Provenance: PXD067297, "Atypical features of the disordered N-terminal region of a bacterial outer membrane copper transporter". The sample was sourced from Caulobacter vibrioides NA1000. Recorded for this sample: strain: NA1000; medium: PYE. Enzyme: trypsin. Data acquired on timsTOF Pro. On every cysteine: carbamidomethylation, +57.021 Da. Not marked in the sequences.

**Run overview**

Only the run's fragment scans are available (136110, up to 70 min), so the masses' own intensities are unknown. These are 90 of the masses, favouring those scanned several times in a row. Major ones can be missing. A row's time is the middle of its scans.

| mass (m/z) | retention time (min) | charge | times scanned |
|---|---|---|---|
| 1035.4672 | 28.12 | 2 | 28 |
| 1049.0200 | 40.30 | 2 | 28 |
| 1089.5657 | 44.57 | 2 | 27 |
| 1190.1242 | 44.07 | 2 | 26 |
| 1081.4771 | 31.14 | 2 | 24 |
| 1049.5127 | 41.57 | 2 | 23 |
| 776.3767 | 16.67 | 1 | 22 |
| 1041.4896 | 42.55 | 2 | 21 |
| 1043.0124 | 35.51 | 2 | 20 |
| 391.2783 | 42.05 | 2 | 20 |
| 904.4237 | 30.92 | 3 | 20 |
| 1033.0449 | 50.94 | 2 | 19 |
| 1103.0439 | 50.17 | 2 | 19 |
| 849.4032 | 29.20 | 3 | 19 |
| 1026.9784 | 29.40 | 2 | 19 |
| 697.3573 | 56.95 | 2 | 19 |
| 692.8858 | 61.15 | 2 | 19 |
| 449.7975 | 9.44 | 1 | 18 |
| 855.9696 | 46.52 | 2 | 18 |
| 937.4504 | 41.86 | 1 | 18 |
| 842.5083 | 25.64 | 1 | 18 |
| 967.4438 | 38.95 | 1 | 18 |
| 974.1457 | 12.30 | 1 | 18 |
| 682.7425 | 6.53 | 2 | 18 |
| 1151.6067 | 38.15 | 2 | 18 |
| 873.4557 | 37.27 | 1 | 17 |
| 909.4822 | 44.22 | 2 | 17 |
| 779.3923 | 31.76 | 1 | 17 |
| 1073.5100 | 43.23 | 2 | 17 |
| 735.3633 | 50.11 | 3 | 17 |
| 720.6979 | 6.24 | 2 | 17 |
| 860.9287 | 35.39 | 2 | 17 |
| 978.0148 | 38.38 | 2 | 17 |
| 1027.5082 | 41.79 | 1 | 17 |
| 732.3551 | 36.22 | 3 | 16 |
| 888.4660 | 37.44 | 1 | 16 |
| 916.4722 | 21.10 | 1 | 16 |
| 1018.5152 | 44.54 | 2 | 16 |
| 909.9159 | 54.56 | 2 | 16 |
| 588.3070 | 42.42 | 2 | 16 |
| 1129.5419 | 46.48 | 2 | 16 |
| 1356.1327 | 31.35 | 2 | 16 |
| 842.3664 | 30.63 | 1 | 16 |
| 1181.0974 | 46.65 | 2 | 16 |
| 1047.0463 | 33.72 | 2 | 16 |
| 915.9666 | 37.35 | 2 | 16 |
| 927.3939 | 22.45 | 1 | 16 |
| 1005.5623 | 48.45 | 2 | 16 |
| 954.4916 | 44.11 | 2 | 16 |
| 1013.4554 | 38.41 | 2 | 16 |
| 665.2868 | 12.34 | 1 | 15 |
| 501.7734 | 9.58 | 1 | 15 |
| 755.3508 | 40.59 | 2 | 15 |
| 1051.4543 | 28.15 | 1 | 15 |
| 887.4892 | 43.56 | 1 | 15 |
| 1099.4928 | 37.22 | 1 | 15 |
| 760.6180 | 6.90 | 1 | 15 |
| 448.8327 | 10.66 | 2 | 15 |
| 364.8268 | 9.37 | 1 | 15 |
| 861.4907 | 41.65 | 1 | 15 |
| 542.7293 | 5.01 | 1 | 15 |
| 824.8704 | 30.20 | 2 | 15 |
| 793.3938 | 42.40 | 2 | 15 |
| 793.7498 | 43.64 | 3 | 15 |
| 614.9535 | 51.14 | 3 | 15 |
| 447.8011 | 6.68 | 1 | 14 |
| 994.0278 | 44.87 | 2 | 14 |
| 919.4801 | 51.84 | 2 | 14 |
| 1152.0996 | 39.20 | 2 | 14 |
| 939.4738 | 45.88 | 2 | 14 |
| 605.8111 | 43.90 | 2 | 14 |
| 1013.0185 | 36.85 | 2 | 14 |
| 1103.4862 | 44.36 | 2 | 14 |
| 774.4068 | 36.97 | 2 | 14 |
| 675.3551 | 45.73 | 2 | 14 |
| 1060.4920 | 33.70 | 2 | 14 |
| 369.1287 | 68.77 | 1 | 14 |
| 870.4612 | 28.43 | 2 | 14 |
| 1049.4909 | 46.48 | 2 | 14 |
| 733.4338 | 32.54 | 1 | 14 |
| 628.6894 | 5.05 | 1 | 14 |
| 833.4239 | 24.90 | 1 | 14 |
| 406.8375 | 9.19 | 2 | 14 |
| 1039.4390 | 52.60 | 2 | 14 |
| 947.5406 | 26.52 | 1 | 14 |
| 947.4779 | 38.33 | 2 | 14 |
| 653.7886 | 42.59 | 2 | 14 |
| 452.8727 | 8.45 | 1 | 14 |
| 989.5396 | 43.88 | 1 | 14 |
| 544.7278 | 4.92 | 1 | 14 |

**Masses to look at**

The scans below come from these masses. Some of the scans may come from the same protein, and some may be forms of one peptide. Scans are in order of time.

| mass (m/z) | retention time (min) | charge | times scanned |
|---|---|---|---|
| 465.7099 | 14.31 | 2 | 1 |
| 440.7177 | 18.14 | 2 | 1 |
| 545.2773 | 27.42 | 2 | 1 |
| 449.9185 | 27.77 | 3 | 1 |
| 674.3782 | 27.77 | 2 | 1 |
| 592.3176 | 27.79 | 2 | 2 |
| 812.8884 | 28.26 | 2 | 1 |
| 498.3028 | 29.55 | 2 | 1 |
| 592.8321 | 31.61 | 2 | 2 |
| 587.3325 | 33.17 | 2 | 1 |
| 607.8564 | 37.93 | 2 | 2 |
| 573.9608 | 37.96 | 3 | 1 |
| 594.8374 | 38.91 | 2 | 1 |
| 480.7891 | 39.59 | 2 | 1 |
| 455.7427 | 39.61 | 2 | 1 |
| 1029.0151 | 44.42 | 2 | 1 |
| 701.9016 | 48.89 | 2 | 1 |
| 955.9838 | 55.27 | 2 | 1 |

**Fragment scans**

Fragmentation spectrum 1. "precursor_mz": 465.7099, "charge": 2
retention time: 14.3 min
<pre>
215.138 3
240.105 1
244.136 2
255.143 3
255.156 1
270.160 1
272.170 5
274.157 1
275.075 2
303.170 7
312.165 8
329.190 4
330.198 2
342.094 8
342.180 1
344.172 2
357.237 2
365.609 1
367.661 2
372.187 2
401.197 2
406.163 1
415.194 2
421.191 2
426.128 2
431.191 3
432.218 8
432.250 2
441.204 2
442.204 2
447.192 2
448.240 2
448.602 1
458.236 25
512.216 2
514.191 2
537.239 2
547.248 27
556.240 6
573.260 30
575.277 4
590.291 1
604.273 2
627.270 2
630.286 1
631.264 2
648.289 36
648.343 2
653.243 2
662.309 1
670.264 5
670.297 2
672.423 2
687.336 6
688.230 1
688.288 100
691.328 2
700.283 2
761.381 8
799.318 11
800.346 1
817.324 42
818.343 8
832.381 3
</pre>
Top hit: LEDDEGPR (confidence 0.99)
Protein: GntR-family transcriptional regulator (CCNA_01854, A0A0H3C8C4)
Assigned peaks:
- a2, 215.138
- y2-NH3, 255.143
- y2, 272.170
- y3-NH3, 312.165
- y3, 329.190
- y4-NH3, 441.204
- y4, 458.236
- y5-NH3, 556.240
- y5, 573.260
- y6, 688.288
- y7-H2O, 799.318
- y7, 817.324

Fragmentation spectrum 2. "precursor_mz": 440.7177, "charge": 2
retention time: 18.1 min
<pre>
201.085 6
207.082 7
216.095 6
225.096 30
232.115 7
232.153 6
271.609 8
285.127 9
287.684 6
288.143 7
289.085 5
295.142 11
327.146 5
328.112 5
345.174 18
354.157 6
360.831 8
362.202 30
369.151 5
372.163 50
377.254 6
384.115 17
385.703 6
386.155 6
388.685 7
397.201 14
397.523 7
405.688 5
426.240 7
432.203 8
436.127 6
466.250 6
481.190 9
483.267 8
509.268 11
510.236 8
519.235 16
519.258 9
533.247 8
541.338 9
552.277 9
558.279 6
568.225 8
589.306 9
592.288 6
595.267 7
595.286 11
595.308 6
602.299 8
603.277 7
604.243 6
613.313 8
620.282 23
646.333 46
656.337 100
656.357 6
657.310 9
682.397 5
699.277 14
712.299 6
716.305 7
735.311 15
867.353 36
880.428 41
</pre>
Top hit: SHFFTNK (confidence 0.98)
Protein: Proline iminopeptidase (CCNA_01285, A0A0H3C7R9)
Assigned peaks:
- b2, 225.096
- y3-NH3, 345.174
- b3-H2O, 354.157
- y3, 362.202
- b3, 372.163
- y6-NH3(2+), 388.685
- y6(2+), 397.201
- precursor-NH3(2+), 432.203
- y4, 509.268
- b4, 519.235
- int HFFT, 533.247
- a5, 592.288
- b5, 620.282
- y5, 656.337
- b6-H2O, 716.305
- precursor, 880.428

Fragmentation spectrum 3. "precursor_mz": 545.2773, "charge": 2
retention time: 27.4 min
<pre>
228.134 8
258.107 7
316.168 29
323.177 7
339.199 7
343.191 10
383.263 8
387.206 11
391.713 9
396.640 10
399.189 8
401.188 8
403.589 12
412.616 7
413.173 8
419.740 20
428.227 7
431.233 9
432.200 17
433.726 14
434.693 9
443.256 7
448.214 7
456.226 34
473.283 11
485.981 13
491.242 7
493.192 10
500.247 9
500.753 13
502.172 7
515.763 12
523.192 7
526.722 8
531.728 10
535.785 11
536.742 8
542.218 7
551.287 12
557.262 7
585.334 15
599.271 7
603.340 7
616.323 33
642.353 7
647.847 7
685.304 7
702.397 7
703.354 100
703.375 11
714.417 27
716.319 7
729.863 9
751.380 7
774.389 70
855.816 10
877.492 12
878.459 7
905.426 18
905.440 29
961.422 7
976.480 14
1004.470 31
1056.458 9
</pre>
Top hit: IAMASIAPCR (confidence 0.99)
Protein: TldD/PmbA family protein (CCNA_02915, A0A0H3CB00)
Assigned peaks:
- b3, 316.168
- b4, 387.206
- y3, 432.200
- b5-H2O, 456.226
- y5, 616.323
- y6, 703.354
- y7, 774.389
- y8, 905.440
- y9, 976.480

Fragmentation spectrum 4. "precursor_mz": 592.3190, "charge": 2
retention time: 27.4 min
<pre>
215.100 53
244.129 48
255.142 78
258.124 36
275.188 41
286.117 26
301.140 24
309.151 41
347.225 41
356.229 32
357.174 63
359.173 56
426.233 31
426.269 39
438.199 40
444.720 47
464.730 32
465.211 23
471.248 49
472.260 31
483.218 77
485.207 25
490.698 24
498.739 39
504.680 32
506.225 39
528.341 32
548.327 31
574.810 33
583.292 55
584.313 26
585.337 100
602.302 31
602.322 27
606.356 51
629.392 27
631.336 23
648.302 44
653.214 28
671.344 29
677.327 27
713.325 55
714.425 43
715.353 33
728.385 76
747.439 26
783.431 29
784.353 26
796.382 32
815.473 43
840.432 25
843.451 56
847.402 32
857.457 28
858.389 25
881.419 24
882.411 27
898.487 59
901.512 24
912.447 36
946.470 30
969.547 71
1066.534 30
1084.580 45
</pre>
Top hit: VDAGGTVILTTH (confidence 0.70)
Protein: ABC transporter ATP-binding protein (CCNA_00881, A0A0H3C816), if the peptide is right
Assigned peaks:
- b2, 215.100
- y4, 471.248
- b6-H2O, 483.218
- y9, 898.487
- y11-H2O, 1066.534

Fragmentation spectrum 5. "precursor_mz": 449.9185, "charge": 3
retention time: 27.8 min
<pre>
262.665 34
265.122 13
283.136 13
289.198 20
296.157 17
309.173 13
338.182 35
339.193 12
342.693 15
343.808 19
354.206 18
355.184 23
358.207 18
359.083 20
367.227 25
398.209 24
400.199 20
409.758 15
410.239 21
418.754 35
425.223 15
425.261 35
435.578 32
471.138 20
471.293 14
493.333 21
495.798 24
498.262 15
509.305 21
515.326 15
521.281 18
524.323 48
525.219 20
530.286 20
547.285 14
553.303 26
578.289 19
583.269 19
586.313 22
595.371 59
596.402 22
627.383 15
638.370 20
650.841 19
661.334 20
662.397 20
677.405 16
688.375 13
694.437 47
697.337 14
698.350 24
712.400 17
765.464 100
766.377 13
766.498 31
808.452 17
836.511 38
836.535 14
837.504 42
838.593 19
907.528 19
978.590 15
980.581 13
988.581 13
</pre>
Top hit: SAPNAAAAVAVHLR (confidence 0.99)
Protein: GntR-family transcriptional regulator (CCNA_01854, A0A0H3C8C4)
Assigned peaks:
- y4(2+), 262.665
- y8-NH3(2+), 410.239
- y8(2+), 418.754
- y3, 425.261
- y4, 524.323
- y5, 595.371
- y6-NH3, 677.405
- y6, 694.437
- y7, 765.464
- y8, 836.511
- y10, 978.590

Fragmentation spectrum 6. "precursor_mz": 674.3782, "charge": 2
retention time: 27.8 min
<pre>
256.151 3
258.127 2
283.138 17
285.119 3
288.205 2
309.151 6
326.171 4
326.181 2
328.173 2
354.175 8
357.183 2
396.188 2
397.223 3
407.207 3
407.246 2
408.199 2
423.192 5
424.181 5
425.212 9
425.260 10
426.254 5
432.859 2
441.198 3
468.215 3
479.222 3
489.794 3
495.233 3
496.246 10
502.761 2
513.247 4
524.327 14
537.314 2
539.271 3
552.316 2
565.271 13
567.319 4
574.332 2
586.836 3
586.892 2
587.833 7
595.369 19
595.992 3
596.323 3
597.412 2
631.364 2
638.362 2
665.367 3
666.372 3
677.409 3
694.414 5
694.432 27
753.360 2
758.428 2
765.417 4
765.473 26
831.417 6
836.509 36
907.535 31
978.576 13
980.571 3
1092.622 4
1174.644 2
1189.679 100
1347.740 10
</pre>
The same neutral mass as scan 5, in a different charge state and at about the same time. The peaks in common include scan 5's y3, y4, y5, y6, y7, y8 and y10.
Top hit: SAPNAAAAVAVHLR (confidence 0.99)
Protein: GntR-family transcriptional regulator (CCNA_01854, A0A0H3C8C4)
Assigned peaks:
- int APN, 283.138
- y2, 288.205
- int APNA, 354.175
- b5-H2O, 423.192
- b5-NH3, 424.181
- int PNAAA, 425.212
- y3, 425.260
- y10(2+), 489.794
- int PNAAAA, 496.246
- y4, 524.327
- b7-H2O, 565.271
- y12-NH3(2+), 586.836
- y5, 595.369
- precursor-H2O(2+), 665.367
- y6-NH3, 677.409
- y6, 694.432
- y7, 765.473
- y8, 836.509
- y9, 907.535
- y10, 978.576
- y11, 1092.622
- y12, 1189.679
- precursor, 1347.740

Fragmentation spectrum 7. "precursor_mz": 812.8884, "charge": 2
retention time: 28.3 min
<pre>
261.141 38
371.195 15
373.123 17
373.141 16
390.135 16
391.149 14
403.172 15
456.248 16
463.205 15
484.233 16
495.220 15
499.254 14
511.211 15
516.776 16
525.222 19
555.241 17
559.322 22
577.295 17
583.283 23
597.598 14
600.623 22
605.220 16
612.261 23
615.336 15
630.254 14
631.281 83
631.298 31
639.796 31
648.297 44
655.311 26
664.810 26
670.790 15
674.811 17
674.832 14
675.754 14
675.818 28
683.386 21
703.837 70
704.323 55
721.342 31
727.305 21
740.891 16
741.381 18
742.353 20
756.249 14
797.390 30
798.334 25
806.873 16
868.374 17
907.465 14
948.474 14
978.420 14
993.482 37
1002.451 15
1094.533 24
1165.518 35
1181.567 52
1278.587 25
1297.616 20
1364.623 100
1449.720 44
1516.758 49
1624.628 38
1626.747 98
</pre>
Top hit: SLQDSTSFKPASDIE (confidence 0.85)
Protein: TldD/PmbA family protein (CCNA_02915, A0A0H3CB00)
Assigned peaks:
- y2, 261.141
- y7-H2O(2+), 371.195
- y4, 463.205
- y6, 631.298
- y12-H2O(2+), 639.796
- y13-H2O(2+), 703.837
- y13-NH3(2+), 704.323
- y7-H2O, 741.381
- y7-NH3, 742.353
- y9, 993.482
- y10, 1094.533
- y11, 1181.567
- y12-H2O, 1278.587
- b13, 1364.623

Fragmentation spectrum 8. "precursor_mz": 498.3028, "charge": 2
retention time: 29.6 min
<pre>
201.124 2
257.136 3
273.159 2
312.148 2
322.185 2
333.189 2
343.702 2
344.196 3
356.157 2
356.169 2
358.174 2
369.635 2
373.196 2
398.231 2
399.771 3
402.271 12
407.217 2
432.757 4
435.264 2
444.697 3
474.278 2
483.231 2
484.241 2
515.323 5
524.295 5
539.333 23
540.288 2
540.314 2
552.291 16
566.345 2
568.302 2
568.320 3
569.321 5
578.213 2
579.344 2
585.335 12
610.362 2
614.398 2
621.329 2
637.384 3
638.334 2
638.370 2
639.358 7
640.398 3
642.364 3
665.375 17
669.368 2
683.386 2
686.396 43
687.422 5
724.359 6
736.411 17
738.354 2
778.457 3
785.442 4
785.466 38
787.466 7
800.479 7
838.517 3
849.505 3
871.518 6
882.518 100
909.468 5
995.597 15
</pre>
Top hit: IPVFHALAK (confidence 0.99)
Protein: GntR-family transcriptional regulator (CCNA_01854, A0A0H3C8C4)
Assigned peaks:
- y2-NH3, 201.124
- int HAL, 322.185
- b6(2+), 333.189
- y6(2+), 343.702
- int PVF, 344.196
- int FHA, 356.169
- y4, 402.271
- y5, 539.333
- int PVFHA, 552.291
- a6, 637.384
- b6, 665.375
- y6-NH3, 669.368
- y6, 686.396
- b7, 778.457
- y7, 785.466
- y8, 882.518
- precursor, 995.597

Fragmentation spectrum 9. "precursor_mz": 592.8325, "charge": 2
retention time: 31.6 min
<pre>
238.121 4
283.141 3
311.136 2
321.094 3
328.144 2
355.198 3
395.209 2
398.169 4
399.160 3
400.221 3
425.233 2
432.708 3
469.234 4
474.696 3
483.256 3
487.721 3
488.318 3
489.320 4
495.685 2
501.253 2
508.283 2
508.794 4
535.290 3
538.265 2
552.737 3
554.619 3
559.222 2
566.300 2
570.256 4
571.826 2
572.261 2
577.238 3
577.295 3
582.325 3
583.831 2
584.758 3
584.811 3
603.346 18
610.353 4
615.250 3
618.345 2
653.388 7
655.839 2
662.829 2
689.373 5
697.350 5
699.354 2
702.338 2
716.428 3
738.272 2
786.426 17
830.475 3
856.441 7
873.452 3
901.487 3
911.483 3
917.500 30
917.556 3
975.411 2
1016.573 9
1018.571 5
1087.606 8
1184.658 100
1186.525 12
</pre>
Top hit: PAVSNLDLTVR (confidence 0.99)
Protein: ABC transporter ATP-binding protein (CCNA_00881, A0A0H3C816)
Assigned peaks:
- b4, 355.198
- y4, 488.318
- y9(2+), 508.794
- b6, 582.325
- precursor-H2O(2+), 583.831
- y5, 603.346
- b7, 697.350
- y6, 716.428
- y7, 830.475
- b9, 911.483
- y8, 917.500
- y9, 1016.573
- y10, 1087.606
- precursor, 1184.658

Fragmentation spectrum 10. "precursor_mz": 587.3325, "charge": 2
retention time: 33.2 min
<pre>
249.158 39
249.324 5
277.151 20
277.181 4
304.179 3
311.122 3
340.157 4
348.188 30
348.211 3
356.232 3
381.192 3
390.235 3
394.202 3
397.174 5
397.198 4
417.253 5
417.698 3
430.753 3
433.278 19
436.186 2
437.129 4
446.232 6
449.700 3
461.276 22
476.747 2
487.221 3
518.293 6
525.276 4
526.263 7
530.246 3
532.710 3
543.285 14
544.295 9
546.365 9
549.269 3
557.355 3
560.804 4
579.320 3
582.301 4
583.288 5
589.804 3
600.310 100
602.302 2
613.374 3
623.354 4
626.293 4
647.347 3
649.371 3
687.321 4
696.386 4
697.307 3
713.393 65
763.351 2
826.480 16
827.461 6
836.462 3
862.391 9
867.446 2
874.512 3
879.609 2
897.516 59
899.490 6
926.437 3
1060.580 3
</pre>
Top hit: LYALLGPNGAGK (confidence 0.99)
Protein: ABC transporter ATP-binding protein (CCNA_00881, A0A0H3C816)
Assigned peaks:
- a2, 249.158
- b2, 277.151
- b3, 348.188
- a4, 433.278
- y5, 446.232
- b4, 461.276
- y6-NH3, 526.263
- y6, 543.285
- y7-NH3, 583.288
- y7, 600.310
- b6-H2O, 613.374
- y8, 713.393
- y9, 826.480
- y10, 897.516
- b9, 899.490
- y11, 1060.580

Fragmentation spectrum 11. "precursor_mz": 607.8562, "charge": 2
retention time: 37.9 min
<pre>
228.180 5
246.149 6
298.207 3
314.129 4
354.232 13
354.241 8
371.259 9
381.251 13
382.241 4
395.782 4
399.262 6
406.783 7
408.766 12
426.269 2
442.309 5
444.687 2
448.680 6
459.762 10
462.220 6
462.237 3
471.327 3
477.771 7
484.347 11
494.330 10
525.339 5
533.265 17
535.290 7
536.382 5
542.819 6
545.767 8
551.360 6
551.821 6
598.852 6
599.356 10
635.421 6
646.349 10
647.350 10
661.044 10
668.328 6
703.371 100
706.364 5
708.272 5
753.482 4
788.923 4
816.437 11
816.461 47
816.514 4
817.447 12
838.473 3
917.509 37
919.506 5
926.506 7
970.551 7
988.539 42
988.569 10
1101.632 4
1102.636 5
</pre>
Top hit: LLATLGLASEAR (confidence 0.99)
Protein: ABC transporter ATP-binding protein (CCNA_00881, A0A0H3C816)
Assigned peaks:
- b3, 298.207
- b4-H2O, 381.251
- b4, 399.262
- y4, 462.237
- b5-H2O, 494.330
- y5, 533.265
- b6-H2O, 551.360
- precursor-H2O(2+), 598.852
- precursor-NH3(2+), 599.356
- y6, 646.349
- y7, 703.371
- b8, 753.482
- y8, 816.461
- y9, 917.509
- y10-H2O, 970.551
- y10, 988.539
- y11, 1101.632
- y11 13C, 1102.636

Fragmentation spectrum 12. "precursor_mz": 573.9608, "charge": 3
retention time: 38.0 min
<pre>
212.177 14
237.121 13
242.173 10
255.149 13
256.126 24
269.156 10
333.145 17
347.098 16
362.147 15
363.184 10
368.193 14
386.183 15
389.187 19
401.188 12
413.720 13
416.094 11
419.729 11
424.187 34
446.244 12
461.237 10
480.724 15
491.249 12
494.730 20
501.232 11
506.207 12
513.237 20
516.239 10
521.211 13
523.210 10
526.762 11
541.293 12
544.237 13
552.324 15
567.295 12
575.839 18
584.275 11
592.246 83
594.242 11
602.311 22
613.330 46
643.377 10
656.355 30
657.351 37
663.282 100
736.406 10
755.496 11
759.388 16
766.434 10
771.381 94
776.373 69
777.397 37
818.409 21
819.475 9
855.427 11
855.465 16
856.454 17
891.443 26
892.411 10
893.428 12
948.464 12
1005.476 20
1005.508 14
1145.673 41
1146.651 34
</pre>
Top hit: TTTAINLGTALAACGER (confidence 0.99)
Protein: Chromosome partitioning protein ParA (parA, B8GW31)
Assigned peaks:
- int CGE, 347.098
- y10-NH3(2+), 494.730
- y4, 521.211
- y5, 592.246
- b6, 602.311
- y6, 663.282
- y15(2+), 759.388
- y7, 776.373
- b9-H2O, 855.465
- y9, 948.464
- y10, 1005.476

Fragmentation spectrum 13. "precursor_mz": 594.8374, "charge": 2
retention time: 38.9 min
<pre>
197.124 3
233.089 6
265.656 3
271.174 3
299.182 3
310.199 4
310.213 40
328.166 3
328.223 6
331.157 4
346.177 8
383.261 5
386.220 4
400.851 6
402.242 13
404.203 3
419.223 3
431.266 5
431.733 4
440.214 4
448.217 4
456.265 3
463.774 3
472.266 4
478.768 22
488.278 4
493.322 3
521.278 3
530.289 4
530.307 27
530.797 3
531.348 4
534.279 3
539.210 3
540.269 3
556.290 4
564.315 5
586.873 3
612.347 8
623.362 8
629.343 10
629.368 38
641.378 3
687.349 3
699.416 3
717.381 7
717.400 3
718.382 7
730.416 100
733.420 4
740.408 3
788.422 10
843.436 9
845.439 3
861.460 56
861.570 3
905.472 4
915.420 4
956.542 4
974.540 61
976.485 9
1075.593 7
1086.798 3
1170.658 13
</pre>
Top hit: LTLMTVQNLR (confidence 0.99)
Protein: GntR-family transcriptional regulator (CCNA_01854, A0A0H3C8C4)
Assigned peaks:
- y2-NH3, 271.174
- b3-H2O, 310.213
- int TLM-H2O, 328.166
- b3, 328.223
- int TLM, 346.177
- y3, 402.242
- y8-H2O(2+), 478.768
- y4, 530.307
- y5-NH3, 612.347
- y5, 629.368
- b6-H2O, 641.378
- y6, 730.416
- y7-H2O, 843.436
- y7, 861.460
- y8-H2O, 956.542
- y8, 974.540
- y9, 1075.593

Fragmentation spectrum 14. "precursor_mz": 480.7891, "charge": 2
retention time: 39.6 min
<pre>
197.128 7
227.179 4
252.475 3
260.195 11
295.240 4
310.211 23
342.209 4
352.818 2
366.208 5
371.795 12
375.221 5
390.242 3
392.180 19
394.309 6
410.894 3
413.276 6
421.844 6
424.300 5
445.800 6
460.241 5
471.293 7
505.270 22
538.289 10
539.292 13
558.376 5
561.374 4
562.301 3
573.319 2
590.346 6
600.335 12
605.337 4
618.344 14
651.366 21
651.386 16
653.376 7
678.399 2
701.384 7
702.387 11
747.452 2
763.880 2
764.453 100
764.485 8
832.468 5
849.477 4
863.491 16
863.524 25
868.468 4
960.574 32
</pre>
Top hit: PVLLYDLK (confidence 0.99)
Protein: Chromosome partitioning protein ParA (parA, B8GW31)
Assigned peaks:
- b2, 197.128
- y2, 260.195
- b3, 310.211
- y3, 375.221
- int LYD, 392.180
- y4, 538.289
- y5, 651.366
- b6, 701.384
- y6, 764.453
- y7, 863.524
- precursor, 960.574

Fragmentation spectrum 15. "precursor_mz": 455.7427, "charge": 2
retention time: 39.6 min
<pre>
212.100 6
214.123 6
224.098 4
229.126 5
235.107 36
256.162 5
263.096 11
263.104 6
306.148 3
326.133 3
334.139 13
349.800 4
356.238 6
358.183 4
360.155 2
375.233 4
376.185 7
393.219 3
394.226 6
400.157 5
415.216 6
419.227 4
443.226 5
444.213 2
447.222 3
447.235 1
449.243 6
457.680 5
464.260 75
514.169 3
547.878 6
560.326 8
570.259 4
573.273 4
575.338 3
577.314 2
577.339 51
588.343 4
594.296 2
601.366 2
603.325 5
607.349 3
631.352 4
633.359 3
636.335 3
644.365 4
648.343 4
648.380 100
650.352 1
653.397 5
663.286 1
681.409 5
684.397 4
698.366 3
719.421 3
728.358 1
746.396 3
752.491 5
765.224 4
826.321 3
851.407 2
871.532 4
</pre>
Top hit: DFAIAFAR (confidence 0.95)
Protein: Proline iminopeptidase (CCNA_01285, A0A0H3C7R9)
Assigned peaks:
- y2-NH3, 229.126
- a2, 235.107
- b2, 263.104
- b3, 334.139
- y3, 393.219
- a4, 419.227
- b4, 447.222
- y4, 464.260
- y5, 577.339
- y6-NH3, 631.352
- y6, 648.380

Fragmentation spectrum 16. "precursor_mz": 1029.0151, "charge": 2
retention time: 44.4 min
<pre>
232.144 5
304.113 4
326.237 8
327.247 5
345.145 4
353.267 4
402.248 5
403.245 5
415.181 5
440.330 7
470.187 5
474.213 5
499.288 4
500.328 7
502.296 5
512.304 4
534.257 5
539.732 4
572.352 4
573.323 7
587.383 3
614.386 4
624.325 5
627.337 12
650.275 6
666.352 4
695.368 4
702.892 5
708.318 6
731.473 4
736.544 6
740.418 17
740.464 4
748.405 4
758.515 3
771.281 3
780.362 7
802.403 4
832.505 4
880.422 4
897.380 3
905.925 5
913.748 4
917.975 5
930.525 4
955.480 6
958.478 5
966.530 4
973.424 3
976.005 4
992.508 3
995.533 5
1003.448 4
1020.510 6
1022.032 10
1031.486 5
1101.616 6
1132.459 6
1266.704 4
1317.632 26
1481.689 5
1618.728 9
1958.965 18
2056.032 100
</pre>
Top hit: VLLIDADPQ[+0.9840]GNCSTGLGIGR (confidence 0.35) or VLLIDADPQGN[+0.9840]CSTGLGIGR (confidence 0.15)
Protein: Chromosome partitioning protein ParA (parA, B8GW31), if the peptide is right
Assigned peaks, taking the likeliest candidate:
- y2, 232.144
- b3, 326.237
- y4, 402.248
- y6, 572.352
- y14-NH3(2+), 708.318
- b7, 740.418
- b9, 966.530
- precursor-NH3(2+), 1020.510
- y13, 1317.632
- y16, 1618.728

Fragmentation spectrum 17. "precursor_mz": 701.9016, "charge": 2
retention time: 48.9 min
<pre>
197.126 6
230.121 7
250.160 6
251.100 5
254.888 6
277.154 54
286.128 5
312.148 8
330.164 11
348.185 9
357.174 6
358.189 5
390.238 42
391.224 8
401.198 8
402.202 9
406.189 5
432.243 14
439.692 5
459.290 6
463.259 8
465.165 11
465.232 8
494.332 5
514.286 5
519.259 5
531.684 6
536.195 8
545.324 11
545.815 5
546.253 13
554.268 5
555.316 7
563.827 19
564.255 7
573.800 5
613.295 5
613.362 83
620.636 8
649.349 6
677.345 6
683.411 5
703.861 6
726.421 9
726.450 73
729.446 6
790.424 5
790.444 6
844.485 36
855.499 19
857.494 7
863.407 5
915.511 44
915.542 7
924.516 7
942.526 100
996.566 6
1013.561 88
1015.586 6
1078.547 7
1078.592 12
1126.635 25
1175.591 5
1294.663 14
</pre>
Top hit: IYLASELPVLER (confidence 0.99)
Protein: GntR-family transcriptional regulator (CCNA_01854, A0A0H3C8C4)
Assigned peaks:
- int PV, 197.126
- b2, 277.154
- int SEL, 330.164
- b3, 390.238
- y10-NH3(2+), 555.316
- y10(2+), 563.827
- y5, 613.362
- b6, 677.345
- y6, 726.450
- b7, 790.444
- y7, 855.499
- y8-H2O, 924.516
- y8, 942.526
- y9, 1013.561
- y10, 1126.635

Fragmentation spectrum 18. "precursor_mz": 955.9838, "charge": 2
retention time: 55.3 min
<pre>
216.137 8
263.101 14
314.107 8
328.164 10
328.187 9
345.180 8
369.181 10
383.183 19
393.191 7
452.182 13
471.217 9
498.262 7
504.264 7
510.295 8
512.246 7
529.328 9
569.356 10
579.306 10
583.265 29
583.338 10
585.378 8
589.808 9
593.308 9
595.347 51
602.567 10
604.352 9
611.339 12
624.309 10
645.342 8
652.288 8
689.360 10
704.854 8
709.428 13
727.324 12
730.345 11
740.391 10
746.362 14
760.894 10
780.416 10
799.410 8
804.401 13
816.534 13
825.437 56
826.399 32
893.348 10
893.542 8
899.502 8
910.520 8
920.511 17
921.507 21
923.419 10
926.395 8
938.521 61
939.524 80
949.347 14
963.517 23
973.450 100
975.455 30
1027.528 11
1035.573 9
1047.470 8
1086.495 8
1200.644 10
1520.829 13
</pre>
Top hit: TELPGLDVIPADADLSGVE (confidence 0.90)
Protein: Chromosome partitioning protein ParA (parA, B8GW31)
Assigned peaks:
- int LDV, 328.187
- b5, 498.262
- y5, 504.264
- int PGLDVI, 595.347
- b6, 611.339
- b8, 825.437
- a9, 910.520
- b9-H2O, 920.511
- b9, 938.521
- y10, 973.450
- b10, 1035.573

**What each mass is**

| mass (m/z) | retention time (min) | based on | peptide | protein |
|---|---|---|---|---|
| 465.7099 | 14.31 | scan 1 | LEDDEGPR | GntR-family transcriptional regulator (A0A0H3C8C4) |
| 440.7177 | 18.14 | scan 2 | SHFFTNK | Proline iminopeptidase (A0A0H3C7R9) |
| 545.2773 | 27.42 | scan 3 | IAMASIAPCR | TldD/PmbA family protein (A0A0H3CB00) |
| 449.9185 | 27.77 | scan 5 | SAPNAAAAVAVHLR | GntR-family transcriptional regulator (A0A0H3C8C4) |
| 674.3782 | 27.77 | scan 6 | SAPNAAAAVAVHLR | GntR-family transcriptional regulator (A0A0H3C8C4) |
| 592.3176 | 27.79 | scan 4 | VDAGGTVILTTH (uncertain) | ABC transporter ATP-binding protein (A0A0H3C816), if the peptide is right |
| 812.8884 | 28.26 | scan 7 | SLQDSTSFKPASDIE | TldD/PmbA family protein (A0A0H3CB00) |
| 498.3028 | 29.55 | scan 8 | IPVFHALAK | GntR-family transcriptional regulator (A0A0H3C8C4) |
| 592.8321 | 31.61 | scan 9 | PAVSNLDLTVR | ABC transporter ATP-binding protein (A0A0H3C816) |
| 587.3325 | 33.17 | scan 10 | LYALLGPNGAGK | ABC transporter ATP-binding protein (A0A0H3C816) |
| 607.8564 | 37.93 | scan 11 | LLATLGLASEAR | ABC transporter ATP-binding protein (A0A0H3C816) |
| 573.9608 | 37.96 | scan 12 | TTTAINLGTALAACGER | parA |
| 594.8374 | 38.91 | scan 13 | LTLMTVQNLR | GntR-family transcriptional regulator (A0A0H3C8C4) |
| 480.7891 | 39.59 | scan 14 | PVLLYDLK | parA |
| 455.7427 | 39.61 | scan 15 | DFAIAFAR | Proline iminopeptidase (A0A0H3C7R9) |
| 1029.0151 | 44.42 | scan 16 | VLLIDADPQ[+0.9840]GNCSTGLGIGR (only a guess) | parA, if the peptide is right |
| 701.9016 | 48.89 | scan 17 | IYLASELPVLER | GntR-family transcriptional regulator (A0A0H3C8C4) |
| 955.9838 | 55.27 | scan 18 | TELPGLDVIPADADLSGVE | parA |

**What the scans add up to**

- Scans 1, 5, 6, 8, 13 and 17: 5 peptides of GntR-family transcriptional regulator (CCNA_01854, A0A0H3C8C4). These scans cover residues 4-17, 45-53, 115-122, 143-152 and 158-169 of its 221 residues.
- Scans 2 and 15: 2 peptides of Proline iminopeptidase (CCNA_01285, A0A0H3C7R9). These scans cover residues 235-242 and 245-251 of its 329 residues.
- Scans 3 and 7: 2 peptides of TldD/PmbA family protein (CCNA_02915, A0A0H3CB00). These scans cover residues 128-137 and 191-205 of its 441 residues.
- Scans 9, 10 and 11: 3 peptides of ABC transporter ATP-binding protein (CCNA_00881, A0A0H3C816). These scans cover residues 21-31, 35-46 and 122-133 of its 250 residues. Scan 4 may belong here too.
- Scans 12, 14 and 18: 3 peptides of Chromosome partitioning protein ParA (parA, B8GW31). These scans cover residues 21-37, 81-99 and 234-241 of its 267 residues. Scan 16 may belong here too.